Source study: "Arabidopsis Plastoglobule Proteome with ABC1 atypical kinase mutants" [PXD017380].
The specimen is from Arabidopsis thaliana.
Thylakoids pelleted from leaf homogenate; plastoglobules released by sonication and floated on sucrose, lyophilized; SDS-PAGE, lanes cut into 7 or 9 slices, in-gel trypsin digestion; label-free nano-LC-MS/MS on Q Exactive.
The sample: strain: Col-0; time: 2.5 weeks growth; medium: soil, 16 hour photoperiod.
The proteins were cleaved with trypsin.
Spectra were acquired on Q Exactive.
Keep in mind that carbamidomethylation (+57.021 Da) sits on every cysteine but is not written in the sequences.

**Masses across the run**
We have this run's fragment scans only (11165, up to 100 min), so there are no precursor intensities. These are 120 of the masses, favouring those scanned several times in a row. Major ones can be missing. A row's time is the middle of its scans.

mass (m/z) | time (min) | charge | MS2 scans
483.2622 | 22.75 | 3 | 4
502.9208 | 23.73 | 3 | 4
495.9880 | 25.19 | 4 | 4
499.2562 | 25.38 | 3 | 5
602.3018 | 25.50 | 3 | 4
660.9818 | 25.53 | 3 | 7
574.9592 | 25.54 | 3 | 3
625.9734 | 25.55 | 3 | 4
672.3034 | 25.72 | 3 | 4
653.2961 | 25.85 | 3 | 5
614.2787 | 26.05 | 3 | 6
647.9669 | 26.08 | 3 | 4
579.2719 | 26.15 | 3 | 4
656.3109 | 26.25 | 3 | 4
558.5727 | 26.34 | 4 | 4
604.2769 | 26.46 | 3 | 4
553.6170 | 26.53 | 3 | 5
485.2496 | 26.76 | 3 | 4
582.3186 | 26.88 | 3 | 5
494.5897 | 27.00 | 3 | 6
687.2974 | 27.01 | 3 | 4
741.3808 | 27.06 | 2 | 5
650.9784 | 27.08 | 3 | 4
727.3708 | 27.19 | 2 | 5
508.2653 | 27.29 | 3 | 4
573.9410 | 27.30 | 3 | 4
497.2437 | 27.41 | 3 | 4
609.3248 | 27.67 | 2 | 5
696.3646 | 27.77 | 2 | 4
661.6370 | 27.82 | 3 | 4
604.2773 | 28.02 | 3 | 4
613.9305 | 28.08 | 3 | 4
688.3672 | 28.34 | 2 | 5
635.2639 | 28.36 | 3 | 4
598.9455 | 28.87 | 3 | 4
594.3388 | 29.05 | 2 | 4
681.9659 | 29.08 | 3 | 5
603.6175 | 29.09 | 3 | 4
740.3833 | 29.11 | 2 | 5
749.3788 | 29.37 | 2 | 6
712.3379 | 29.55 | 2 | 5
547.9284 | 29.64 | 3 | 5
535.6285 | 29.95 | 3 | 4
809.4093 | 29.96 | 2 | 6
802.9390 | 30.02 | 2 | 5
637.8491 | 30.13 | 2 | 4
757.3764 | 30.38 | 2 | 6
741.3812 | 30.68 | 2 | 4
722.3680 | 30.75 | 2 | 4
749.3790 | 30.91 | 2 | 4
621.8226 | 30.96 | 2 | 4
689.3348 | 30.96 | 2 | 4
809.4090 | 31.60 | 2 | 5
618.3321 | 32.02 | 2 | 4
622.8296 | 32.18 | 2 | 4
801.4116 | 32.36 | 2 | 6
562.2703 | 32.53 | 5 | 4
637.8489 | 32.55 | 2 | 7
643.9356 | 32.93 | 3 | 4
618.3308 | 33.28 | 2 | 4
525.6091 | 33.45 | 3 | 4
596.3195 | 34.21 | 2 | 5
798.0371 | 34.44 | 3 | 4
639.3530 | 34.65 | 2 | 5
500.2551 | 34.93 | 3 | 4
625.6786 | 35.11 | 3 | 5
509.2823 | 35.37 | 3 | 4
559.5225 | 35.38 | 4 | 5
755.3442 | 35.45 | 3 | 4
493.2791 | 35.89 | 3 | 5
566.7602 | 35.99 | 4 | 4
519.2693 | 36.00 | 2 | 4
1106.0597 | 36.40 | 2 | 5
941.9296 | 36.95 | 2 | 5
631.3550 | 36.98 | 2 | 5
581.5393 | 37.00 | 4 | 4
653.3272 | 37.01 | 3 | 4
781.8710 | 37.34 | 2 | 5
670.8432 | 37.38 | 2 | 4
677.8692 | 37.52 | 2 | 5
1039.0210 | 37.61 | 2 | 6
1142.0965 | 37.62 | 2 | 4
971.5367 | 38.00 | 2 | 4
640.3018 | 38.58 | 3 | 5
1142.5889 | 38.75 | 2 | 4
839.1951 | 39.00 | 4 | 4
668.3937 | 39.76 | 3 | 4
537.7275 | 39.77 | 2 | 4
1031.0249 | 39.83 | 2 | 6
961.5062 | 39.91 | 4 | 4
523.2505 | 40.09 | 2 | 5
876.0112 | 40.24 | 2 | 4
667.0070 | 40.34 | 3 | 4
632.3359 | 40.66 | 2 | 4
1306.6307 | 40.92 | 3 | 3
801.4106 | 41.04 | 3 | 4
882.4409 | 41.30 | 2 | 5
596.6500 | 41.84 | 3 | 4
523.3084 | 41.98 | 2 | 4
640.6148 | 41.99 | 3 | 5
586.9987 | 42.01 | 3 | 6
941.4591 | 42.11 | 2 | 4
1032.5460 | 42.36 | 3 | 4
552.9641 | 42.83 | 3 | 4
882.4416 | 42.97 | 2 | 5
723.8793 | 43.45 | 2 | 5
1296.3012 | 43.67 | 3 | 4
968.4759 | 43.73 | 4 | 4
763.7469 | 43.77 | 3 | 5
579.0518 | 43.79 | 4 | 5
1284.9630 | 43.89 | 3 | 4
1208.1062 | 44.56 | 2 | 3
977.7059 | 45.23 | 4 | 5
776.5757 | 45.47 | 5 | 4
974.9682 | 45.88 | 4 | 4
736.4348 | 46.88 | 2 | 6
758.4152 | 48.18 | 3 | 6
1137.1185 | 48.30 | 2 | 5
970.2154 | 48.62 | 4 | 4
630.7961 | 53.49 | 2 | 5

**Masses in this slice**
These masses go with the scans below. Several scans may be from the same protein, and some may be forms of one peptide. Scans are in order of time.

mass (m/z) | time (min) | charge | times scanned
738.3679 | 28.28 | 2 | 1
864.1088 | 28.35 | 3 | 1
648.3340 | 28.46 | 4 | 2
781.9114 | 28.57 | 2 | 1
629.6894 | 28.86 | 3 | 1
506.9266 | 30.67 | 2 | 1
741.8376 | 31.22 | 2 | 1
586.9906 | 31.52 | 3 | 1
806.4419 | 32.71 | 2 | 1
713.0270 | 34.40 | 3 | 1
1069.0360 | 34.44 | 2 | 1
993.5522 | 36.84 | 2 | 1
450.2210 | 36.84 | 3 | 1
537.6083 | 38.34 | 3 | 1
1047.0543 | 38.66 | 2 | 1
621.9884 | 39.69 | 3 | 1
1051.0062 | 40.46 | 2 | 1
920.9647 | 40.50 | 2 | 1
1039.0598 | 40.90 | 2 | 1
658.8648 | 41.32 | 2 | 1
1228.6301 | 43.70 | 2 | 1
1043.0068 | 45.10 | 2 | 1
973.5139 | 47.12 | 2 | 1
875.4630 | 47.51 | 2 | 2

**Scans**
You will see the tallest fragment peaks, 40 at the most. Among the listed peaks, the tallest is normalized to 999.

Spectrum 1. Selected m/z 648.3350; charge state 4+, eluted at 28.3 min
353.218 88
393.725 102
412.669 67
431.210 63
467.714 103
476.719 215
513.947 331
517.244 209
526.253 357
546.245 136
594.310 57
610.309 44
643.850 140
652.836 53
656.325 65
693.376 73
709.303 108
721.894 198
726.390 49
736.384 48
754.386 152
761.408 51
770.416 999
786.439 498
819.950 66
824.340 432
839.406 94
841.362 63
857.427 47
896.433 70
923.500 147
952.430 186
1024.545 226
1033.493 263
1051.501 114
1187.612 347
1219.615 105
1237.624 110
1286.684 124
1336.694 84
Candidate peptides: {"HGHVDYDKVPGVVYTHPEVASVGK": "secure, 99%"}
Peak assignments:
y8+ 786.439
y8++ 393.725
y9+ 923.500
y10+ 1024.545
y11+ 1187.612
y11++ 594.310
y12+ 1286.684
y12++ 643.850
y13++ 693.376
y14++ 721.894
y15++ 770.416
y15+++ 513.947
y16++ 819.950
b5+ 546.245
b6+ 709.303
b7+ 824.340
b7++ 412.669
b8+ 952.430
b8++ 476.719
b9+ 1051.501
b9++ 526.253
y15-H2O++ 761.408
b8-H2O++ 467.714
b9-H2O+ 1033.493
b9-H2O++ 517.244
int(VPGV) 353.218

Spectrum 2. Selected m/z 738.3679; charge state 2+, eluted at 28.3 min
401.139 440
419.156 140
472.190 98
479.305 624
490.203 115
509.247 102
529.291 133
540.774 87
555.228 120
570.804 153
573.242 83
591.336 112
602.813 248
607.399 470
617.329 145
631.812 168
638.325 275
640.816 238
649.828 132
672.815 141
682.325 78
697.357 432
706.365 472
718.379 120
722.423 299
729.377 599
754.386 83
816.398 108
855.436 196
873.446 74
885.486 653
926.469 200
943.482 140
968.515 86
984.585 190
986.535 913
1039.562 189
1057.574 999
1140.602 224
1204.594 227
Candidate peptides: {"EAAM[Oxidation]ATYDKPIHI": "secure, 99%"}
Peak assignments:
y4+ 479.305
y5+ 607.399
y6+ 722.423
y7+ 885.486
y8+ 986.535
y9+ 1057.574
y9++ 529.291
y10+ 1204.594
y10++ 602.813
y11++ 638.325
b4+ 419.156
b5+ 490.203
b12++ 672.815
y8-H2O+ 968.515
y9-H2O+ 1039.562
b5-H2O+ 472.190
b6-H2O+ 573.242
p-CH4SO++ 706.365
p-H2O++ 729.377

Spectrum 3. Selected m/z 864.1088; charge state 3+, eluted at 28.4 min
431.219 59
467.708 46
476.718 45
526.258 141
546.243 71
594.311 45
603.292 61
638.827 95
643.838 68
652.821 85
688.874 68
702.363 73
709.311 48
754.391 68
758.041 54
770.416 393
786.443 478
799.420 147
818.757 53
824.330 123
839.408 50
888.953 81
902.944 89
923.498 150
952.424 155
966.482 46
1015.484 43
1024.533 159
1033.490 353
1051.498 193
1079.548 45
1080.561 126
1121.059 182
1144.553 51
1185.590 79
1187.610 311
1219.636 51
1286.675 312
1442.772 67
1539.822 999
The same neutral mass as scan 1, in a different charge state and at about the same time. The peaks in common include that scan's y8+, y9+, y10+, y11+, y11++, y12+, y12++ and y15++.
Candidate peptides: {"HGHVDYDKVPGVVYTHPEVASVGK": "secure, 99%"}
Peak assignments:
y8+ 786.443
y9+ 923.498
y10+ 1024.533
y11+ 1187.610
y11++ 594.311
y12+ 1286.675
y12++ 643.838
y14+ 1442.772
y15+ 1539.822
y15++ 770.416
y20++ 1080.561
y22+++ 799.420
b4+ 431.219
b5+ 546.243
b6+ 709.311
b7+ 824.330
b8+ 952.424
b8++ 476.718
b9+ 1051.498
b9++ 526.258
b11++ 603.292
b12++ 652.821
b13++ 702.363
b16++ 902.944
b21++ 1144.553
b8-H2O++ 467.708
b9-H2O+ 1033.490
b22-NH3++ 1185.590

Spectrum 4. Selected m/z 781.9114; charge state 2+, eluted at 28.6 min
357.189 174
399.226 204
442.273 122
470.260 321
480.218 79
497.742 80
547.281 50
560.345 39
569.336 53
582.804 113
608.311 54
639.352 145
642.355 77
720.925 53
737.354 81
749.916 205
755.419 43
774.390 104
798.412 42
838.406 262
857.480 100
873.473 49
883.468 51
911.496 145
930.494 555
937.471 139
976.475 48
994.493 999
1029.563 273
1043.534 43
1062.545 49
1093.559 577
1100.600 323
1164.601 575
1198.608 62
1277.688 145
Candidate peptides: {"GDILAVGVTEKDM[Oxidation]AK": "secure, 99%"}
Peak assignments:
y4+ 480.218
y5+ 608.311
y6+ 737.354
y7+ 838.406
y8+ 937.471
y9+ 994.493
y9++ 497.742
y10+ 1093.559
y10++ 547.281
y11+ 1164.601
y11++ 582.804
y12+ 1277.688
y12++ 639.352
b4+ 399.226
b5+ 470.260
b6+ 569.336
y8-CH4SO+ 873.473
y9-CH4SO+ 930.494
y9-H2O+ 976.475
y10-CH4SO+ 1029.563
y11-CH4SO+ 1100.600
p-CH4SO++ 749.916

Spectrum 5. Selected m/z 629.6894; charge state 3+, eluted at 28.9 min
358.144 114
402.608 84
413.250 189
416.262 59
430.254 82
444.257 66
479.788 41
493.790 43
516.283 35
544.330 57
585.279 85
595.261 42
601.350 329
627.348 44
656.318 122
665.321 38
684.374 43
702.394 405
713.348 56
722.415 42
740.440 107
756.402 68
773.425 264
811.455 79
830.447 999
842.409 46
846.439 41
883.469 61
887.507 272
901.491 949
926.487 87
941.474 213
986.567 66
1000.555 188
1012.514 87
Candidate peptides: {"KKDPGTIFVAGATGQAGIR": "secure, 99%"}
Peak assignments:
y4+ 416.262
y5+ 544.330
y6+ 601.350
y7+ 702.394
y8+ 773.425
y9+ 830.447
y10+ 901.491
y11+ 1000.555
b6+ 627.348
b7+ 740.440
b8+ 887.507
b8++ 444.257
b9+ 986.567
b9++ 493.790
y7-H2O+ 684.374
y8-NH3+ 756.402
y10-H2O+ 883.469
b7-H2O+ 722.415
int(PGTIF) 516.283

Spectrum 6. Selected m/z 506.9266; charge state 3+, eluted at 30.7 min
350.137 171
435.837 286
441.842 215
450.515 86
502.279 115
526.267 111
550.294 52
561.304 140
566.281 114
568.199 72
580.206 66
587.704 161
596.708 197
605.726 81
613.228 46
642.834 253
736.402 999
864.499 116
Candidate peptides: {"SFYDAAKPIYTSR": "probable, 90%"}
Peak assignments:
y4+ 526.267
y6+ 736.402
y7+ 864.499
y10++ 561.304
y11++ 642.834
int(YDA) 350.137

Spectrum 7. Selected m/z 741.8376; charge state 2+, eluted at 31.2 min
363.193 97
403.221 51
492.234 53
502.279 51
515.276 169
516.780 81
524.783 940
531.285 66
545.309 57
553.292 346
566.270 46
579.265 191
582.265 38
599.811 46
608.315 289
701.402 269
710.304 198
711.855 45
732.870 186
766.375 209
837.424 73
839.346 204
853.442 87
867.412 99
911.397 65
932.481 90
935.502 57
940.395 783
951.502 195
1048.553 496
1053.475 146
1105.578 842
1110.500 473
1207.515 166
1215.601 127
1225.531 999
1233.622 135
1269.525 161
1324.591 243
Candidate peptides: {"SAVDGLTEMSESEK": "secure, 99%"}
Peak assignments:
y3+ 363.193
y4+ 492.234
y5+ 579.265
y6+ 710.304
y7+ 839.346
y8+ 940.395
y9+ 1053.475
y10+ 1110.500
y11+ 1225.531
y12+ 1324.591
b12+ 1207.515

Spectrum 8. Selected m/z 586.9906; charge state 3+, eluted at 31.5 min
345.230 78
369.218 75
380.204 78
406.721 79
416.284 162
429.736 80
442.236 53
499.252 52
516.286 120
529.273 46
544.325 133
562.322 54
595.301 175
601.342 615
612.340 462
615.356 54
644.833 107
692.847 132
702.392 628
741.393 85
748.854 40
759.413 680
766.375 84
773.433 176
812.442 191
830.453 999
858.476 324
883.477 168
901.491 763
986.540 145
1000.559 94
Compared with scan 5, the neutral mass is about 128.10 Da lighter. Shared peaks include that scan's y5+, y6+, y7+, y8+, y9+, y10+ and y11+. Moved by the same mass, divided by the ion's charge: scan 5's b6+ to 499.252 (b5+ here), b7+ to 612.340 (b6+ here), b8+ to 759.413 (b7+ here), b8++ to 380.204 (b7++ here), b9+ to 858.476 (b8+ here).
Candidate peptides: {"KDPGTIFVAGATGQAGIR": "secure, 99%"}
Peak assignments:
y3+ 345.230
y5+ 544.325
y6+ 601.342
y7+ 702.392
y8+ 773.433
y9+ 830.453
y10+ 901.491
y11+ 1000.559
b5+ 499.252
b6+ 612.340
b7+ 759.413
b7++ 380.204
b8+ 858.476
b8++ 429.736
b10+ 986.540
y9-H2O+ 812.442
y9-H2O++ 406.721
y10-H2O+ 883.477
b7-H2O+ 741.393
int(PGTI) 369.218
int(PGTIF) 516.286
int(PGTIFV) 615.356

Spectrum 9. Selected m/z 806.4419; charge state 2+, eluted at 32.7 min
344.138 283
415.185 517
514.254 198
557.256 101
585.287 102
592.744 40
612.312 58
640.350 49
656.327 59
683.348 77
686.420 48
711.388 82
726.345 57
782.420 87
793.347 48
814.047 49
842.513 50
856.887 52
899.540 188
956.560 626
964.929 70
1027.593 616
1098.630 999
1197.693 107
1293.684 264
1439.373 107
Candidate peptides: {"DVEAVAAGGGVQAAVAVK": "probable, 90%"}
Peak assignments:
y7+ 686.420
y9+ 842.513
y10+ 899.540
y11+ 956.560
y12+ 1027.593
y13+ 1098.630
y14+ 1197.693
b4+ 415.185
b5+ 514.254
b6+ 585.287
b7+ 656.327

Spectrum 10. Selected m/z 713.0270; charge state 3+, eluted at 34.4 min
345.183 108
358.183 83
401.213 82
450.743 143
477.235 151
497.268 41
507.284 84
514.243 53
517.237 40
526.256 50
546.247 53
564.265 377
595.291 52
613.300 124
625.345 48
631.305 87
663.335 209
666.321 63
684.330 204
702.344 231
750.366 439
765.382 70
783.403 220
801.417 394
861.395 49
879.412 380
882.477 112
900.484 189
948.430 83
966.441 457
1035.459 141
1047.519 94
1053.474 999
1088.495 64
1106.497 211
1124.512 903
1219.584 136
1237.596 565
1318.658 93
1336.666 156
Candidate peptides: {"ASQASSVAVVLASSESVSNESK": "secure, 99%"}
Peak assignments:
y4+ 477.235
y5+ 564.265
y6+ 663.335
y7+ 750.366
y8+ 879.412
y9+ 966.441
y10+ 1053.474
y11+ 1124.512
y12+ 1237.596
y13+ 1336.666
b7+ 631.305
b8+ 702.344
b9+ 801.417
b10+ 900.484
y3-H2O+ 345.183
y8-H2O+ 861.395
y9-H2O+ 948.430
y10-H2O+ 1035.459
y11-H2O+ 1106.497
y12-H2O+ 1219.584
y13-H2O+ 1318.658
b7-H2O+ 613.300
b8-H2O+ 684.330
b9-H2O+ 783.403
b10-H2O+ 882.477

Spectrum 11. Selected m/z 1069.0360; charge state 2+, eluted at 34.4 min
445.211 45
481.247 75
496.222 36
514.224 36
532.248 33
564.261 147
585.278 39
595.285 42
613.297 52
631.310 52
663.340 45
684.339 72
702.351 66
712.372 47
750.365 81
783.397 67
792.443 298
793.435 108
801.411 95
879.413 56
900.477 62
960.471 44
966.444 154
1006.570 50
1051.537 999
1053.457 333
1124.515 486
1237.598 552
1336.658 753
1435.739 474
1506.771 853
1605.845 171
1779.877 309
The same neutral mass as scan 10, in a different charge state and at about the same time. Shared peaks include scan 10's y6+, y7+, y8+, y9+, y10+, y11+, y12+ and y13+.
Candidate peptides: {"ASQASSVAVVLASSESVSNESK": "secure, 99%"}
Peak assignments:
y5+ 564.261
y6+ 663.340
y7+ 750.365
y8+ 879.413
y9+ 966.444
y10+ 1053.457
y11+ 1124.515
y12+ 1237.598
y13+ 1336.658
y14+ 1435.739
y15+ 1506.771
y16+ 1605.845
y18+ 1779.877
b5+ 445.211
b6+ 532.248
b7+ 631.310
b8+ 702.351
b9+ 801.411
b10+ 900.477
b6-H2O+ 514.224
b7-H2O+ 613.297
b8-H2O+ 684.339
b9-H2O+ 783.397

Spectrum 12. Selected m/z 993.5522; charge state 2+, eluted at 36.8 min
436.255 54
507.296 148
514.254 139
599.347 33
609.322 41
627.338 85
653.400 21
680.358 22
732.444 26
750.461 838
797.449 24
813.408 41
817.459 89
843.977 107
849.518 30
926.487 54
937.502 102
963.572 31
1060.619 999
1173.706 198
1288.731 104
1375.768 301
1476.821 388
Candidate peptides: {"VAEPLTSDLPNVPPQLAPK": "secure, 99%"}
Peak assignments:
y6+ 653.400
y7+ 750.461
y8+ 849.518
y9+ 963.572
y10+ 1060.619
y11+ 1173.706
y12+ 1288.731
y13+ 1375.768
y14+ 1476.821
y16++ 843.977
b8+ 813.408
b9+ 926.487
b7-H2O+ 680.358
int(PPQL) 436.255
int(PPQLA) 507.296
int(PLTSD) 514.254
int(PLTSDL) 627.338

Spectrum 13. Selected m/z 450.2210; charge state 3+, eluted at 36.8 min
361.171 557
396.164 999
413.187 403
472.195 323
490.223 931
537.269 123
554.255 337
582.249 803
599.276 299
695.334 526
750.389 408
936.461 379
Candidate peptides: {"QFHWLFEDAR": "probable, 90%"}
Peak assignments:
y4+ 490.223
y6+ 750.389
y7+ 936.461
y8++ 537.269
b3+ 413.187
b4+ 599.276
b3-NH3+ 396.164
b4-NH3+ 582.249
b5-NH3+ 695.334

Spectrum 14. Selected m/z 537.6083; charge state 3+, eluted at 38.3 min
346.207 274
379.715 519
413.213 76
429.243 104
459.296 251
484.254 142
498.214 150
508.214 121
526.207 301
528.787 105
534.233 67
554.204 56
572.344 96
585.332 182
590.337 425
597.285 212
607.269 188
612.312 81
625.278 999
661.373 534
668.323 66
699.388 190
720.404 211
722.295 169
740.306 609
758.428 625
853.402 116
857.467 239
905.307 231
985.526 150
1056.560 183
Candidate peptides: {"VSSVEVDLPAMLAQK + an aluminium ion in place of three protons (+23.958 Da) (site open)": "probable, 90%"}
Peak assignments:
y3+ 346.207
y4+ 459.296
y5+ 590.337
y6+ 661.373
y7+ 758.428
y7++ 379.715
b5+ 526.207
b6+ 625.278
b7+ 740.306
b8+ 853.402
b6-H2O+ 607.269
b7-H2O+ 722.295
a5+ 498.214
a6+ 597.285

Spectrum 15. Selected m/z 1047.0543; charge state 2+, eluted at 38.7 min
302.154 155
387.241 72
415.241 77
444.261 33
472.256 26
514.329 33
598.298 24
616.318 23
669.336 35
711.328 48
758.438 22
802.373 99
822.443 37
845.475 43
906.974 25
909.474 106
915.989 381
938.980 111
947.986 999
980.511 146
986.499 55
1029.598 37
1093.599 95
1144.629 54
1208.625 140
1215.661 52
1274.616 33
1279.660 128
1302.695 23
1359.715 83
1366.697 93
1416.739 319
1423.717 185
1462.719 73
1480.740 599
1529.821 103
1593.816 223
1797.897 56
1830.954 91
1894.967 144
Candidate peptides: {"VVPGFLGGSADLASSNM[Oxidation]TLLK": "secure, 99%"}
Peak assignments:
y7+ 822.443
y8+ 909.474
y9+ 980.511
y10+ 1093.599
y11+ 1208.625
y12+ 1279.660
y13+ 1366.697
y14+ 1423.717
y15+ 1480.740
y16+ 1593.816
y18+ 1797.897
y19+ 1894.967
y19++ 947.986
y8-CH4SO+ 845.475
y10-CH4SO+ 1029.598
y11-CH4SO+ 1144.629
y12-CH4SO+ 1215.661
y13-CH4SO+ 1302.695
y14-CH4SO+ 1359.715
y15-CH4SO+ 1416.739
y15-H2O+ 1462.719
y16-CH4SO+ 1529.821
y19-CH4SO++ 915.989
y19-H2O++ 938.980
int(PGF) 302.154
int(PGFLG) 472.256

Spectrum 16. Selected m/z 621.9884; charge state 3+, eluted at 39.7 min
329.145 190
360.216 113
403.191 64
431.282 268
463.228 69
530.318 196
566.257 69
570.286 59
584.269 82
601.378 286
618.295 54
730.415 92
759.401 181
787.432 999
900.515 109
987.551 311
Candidate peptides: {"SASTPSAFQSLGEAVAAAAK": "probable, 90%"}
Peak assignments:
y7+ 601.378
y8+ 730.415
y9+ 787.432
y10+ 900.515
y11+ 987.551
y16++ 759.401
b4-H2O+ 329.145
b7-H2O+ 584.269

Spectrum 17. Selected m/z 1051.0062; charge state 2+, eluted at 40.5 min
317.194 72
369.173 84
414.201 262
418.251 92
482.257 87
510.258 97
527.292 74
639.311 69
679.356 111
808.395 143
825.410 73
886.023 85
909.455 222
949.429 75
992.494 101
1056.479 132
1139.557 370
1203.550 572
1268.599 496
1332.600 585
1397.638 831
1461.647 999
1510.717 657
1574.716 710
Candidate peptides: {"LNGELLEEFM[Oxidation]TENFTAAR": "secure, 99%"}
Peak assignments:
y3+ 317.194
y4+ 418.251
y6+ 679.356
y7+ 808.395
y8+ 909.455
y9+ 1056.479
y10+ 1203.550
y11+ 1332.600
y12+ 1461.647
y13+ 1574.716
b4+ 414.201
b5+ 527.292
y10-CH4SO+ 1139.557
y11-CH4SO+ 1268.599
y12-CH4SO+ 1397.638
y13-CH4SO+ 1510.717
b5-NH3+ 510.258

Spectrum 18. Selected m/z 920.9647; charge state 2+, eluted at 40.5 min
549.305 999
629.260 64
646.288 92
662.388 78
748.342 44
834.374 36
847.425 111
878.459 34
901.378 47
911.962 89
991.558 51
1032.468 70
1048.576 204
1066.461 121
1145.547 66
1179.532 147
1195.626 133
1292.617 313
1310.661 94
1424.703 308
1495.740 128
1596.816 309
Candidate peptides: {"FPTANDFGSEIIPFSAK": "secure, 99%"}
Peak assignments:
y5+ 549.305
y6+ 662.388
y9+ 991.558
y10+ 1048.576
y11+ 1195.626
y12+ 1310.661
y13+ 1424.703
y14+ 1495.740
y15+ 1596.816
y16++ 847.425
b6+ 646.288
b10+ 1066.461
b11+ 1179.532
b12+ 1292.617
b6-NH3+ 629.260
p-H2O++ 911.962

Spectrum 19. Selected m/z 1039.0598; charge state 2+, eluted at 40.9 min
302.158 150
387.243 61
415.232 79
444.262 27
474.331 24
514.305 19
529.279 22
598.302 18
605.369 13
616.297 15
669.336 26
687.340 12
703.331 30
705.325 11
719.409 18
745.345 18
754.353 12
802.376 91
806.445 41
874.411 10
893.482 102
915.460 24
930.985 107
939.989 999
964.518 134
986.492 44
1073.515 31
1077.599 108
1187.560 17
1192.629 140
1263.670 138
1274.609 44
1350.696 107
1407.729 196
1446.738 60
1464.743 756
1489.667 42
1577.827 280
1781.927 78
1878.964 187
Compared with scan 15, the neutral mass is about 15.99 Da lighter. Shifted by that mass: that scan's y7+ to 806.445, y8+ to 893.482, y9+ to 964.518, y10+ to 1077.599, y11+ to 1192.629.
Candidate peptides: {"VVPGFLGGSADLASSNMTLLK": "secure, 99%"}
Peak assignments:
y4+ 474.331
y5+ 605.369
y6+ 719.409
y7+ 806.445
y8+ 893.482
y9+ 964.518
y10+ 1077.599
y11+ 1192.629
y12+ 1263.670
y13+ 1350.696
y14+ 1407.729
y15+ 1464.743
y16+ 1577.827
y18+ 1781.927
y19+ 1878.964
y19++ 939.989
y15-H2O+ 1446.738
y19-H2O++ 930.985
int(PGFL) 415.232
int(PGFLGG) 529.279

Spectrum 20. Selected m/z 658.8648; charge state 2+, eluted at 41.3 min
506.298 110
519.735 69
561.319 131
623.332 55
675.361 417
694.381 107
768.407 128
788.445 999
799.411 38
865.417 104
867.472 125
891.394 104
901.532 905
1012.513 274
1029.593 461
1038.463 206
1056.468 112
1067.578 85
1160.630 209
Candidate peptides: {"GVMQILNCVIR[Methyl]": "probable, 85%"}
Peak assignments:
y4+ 561.319
y5+ 675.361
y6+ 788.445
y7+ 901.532
y8+ 1029.593
y9+ 1160.630

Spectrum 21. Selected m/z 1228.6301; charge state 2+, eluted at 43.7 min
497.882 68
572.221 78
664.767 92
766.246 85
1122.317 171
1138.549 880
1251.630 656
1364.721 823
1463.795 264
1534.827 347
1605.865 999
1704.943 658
Candidate peptides: {"YYNPDVVAAVILGTGTNAAYVER": "probable, 90%"}
Peak assignments:
y11+ 1138.549
y12+ 1251.630
y13+ 1364.721
y14+ 1463.795
y15+ 1534.827
y16+ 1605.865
y17+ 1704.943

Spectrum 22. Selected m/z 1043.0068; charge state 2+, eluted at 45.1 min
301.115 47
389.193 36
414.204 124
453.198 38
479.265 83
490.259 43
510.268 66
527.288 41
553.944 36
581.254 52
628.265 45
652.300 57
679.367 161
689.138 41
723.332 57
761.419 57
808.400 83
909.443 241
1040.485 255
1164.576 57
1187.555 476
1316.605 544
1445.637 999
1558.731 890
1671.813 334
Compared with scan 17, the neutral mass is about 16.00 Da lighter. Shared peaks include that scan's b4+, b5+, y6+, y7+ and y8+. Shifted by that mass: scan 17's y9+ to 1040.485, y10+ to 1187.555, y11+ to 1316.605, y12+ to 1445.637, y13+ to 1558.731.
Candidate peptides: {"LNGELLEEFMTENFTAAR": "probable, 90%"}
Peak assignments:
y6+ 679.367
y7+ 808.400
y8+ 909.443
y9+ 1040.485
y10+ 1187.555
y11+ 1316.605
y12+ 1445.637
y12++ 723.332
y13+ 1558.731
y14+ 1671.813
b4+ 414.204
b5+ 527.288
b5-NH3+ 510.268
int(NGE) 301.115

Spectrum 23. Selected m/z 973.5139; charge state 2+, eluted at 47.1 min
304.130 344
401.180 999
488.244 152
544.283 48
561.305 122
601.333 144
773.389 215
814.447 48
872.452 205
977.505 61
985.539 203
Candidate peptides: {"FLSNVPGVYAIGDVIPGPM": "probable, 90%"}
Peak assignments:
y3+ 304.130
y4+ 401.180
b5+ 561.305
b8+ 814.447
b9+ 977.505
b5-NH3+ 544.283
int(PGVYAI) 601.333

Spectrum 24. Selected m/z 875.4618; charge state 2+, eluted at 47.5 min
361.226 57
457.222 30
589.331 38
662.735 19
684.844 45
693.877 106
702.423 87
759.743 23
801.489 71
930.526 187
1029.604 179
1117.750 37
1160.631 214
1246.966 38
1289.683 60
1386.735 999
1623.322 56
Candidate peptides: {"TYVPEMVEVLIDSVR": "secure, 99%"}
Peak assignments:
y3+ 361.226
y5+ 589.331
y6+ 702.423
y7+ 801.489
y8+ 930.526
y9+ 1029.604
y10+ 1160.631
y11+ 1289.683
y12+ 1386.735
y12++ 693.877

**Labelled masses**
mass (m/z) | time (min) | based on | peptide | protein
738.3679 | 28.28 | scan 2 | EAAM[Oxidation]ATYDKPIHI | LPD1
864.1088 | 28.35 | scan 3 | HGHVDYDKVPGVVYTHPEVASVGK | LPD1
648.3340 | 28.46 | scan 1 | HGHVDYDKVPGVVYTHPEVASVGK | LPD1
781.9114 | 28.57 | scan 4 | GDILAVGVTEKDM[Oxidation]AK | LAP2 (or a close relative)
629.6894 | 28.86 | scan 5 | KKDPGTIFVAGATGQAGIR | PTAC16
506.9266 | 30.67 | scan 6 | SFYDAAKPIYTSR | ADG2
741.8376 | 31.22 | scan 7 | SAVDGLTEMSESEK | UGP2
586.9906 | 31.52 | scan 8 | KDPGTIFVAGATGQAGIR | PTAC16
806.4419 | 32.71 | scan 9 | DVEAVAAGGGVQAAVAVK | EMB3003
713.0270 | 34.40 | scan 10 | ASQASSVAVVLASSESVSNESK | LAP2
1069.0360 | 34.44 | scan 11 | ASQASSVAVVLASSESVSNESK | LAP2
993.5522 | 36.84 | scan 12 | VAEPLTSDLPNVPPQLAPK | MPPalpha1
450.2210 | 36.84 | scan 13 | QFHWLFEDAR | ADG2
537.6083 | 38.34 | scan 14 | VSSVEVDLPAMLAQK plus an aluminium ion in place of three protons (+23.958 Da), site not determined | LPD1 (or a close relative)
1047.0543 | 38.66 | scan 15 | VVPGFLGGSADLASSNM[Oxidation]TLLK | TKL-1
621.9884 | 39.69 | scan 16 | SASTPSAFQSLGEAVAAAAK | LAP2 (or a close relative)
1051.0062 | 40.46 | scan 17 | LNGELLEEFM[Oxidation]TENFTAAR | MPPalpha1
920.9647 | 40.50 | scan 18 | FPTANDFGSEIIPFSAK | ADG2
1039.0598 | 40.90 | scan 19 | VVPGFLGGSADLASSNMTLLK | TKL-1
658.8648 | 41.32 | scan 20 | GVMQILNCVIR[Methyl] | GGAT1 (or a close relative)
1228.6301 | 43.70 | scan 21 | YYNPDVVAAVILGTGTNAAYVER | HXK1
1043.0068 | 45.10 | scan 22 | LNGELLEEFMTENFTAAR | MPPalpha1
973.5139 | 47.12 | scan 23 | FLSNVPGVYAIGDVIPGPM | LPD1
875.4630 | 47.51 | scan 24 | TYVPEMVEVLIDSVR | MPPalpha1 (or a close relative)

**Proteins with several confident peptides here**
- Scans 1, 2, 3, 14 and 23: 4 peptides of Dihydrolipoyl dehydrogenase 1, mitochondrial (LPD1, Q9M5K3). These scans cover residues 114-128, 342-360, 380-403 and 495-507 of its 507 residues. 1 of the peptides could also come from a close relative.
- Scans 4, 10, 11 and 16: 3 peptides of Leucine aminopeptidase 2, chloroplastic (LAP2, Q944P7). These scans cover residues 93-107 and 166-207 of its 583 residues. 2 of the peptides could also come from a close relative.
- Scans 5 and 8: 2 peptides of Protein PLASTID TRANSCRIPTIONALLY ACTIVE 16, chloroplastic (PTAC16, Q9STF2). These scans cover residues 88-106 of its 510 residues.
- Scans 6, 13 and 18: 3 peptides of Glucose-1-phosphate adenylyltransferase large subunit 1, chloroplastic (ADG2, P55229). These scans cover residues 196-205, 321-337 and 374-386 of its 522 residues.
- Scans 12, 17, 22 and 24: 3 peptides of Probable mitochondrial-processing peptidase subunit alpha-1, mitochondrial (MPPalpha1, Q9ZU25). These scans cover residues 168-182, 240-257 and 273-291 of its 503 residues. 1 of the peptides could also come from a close relative.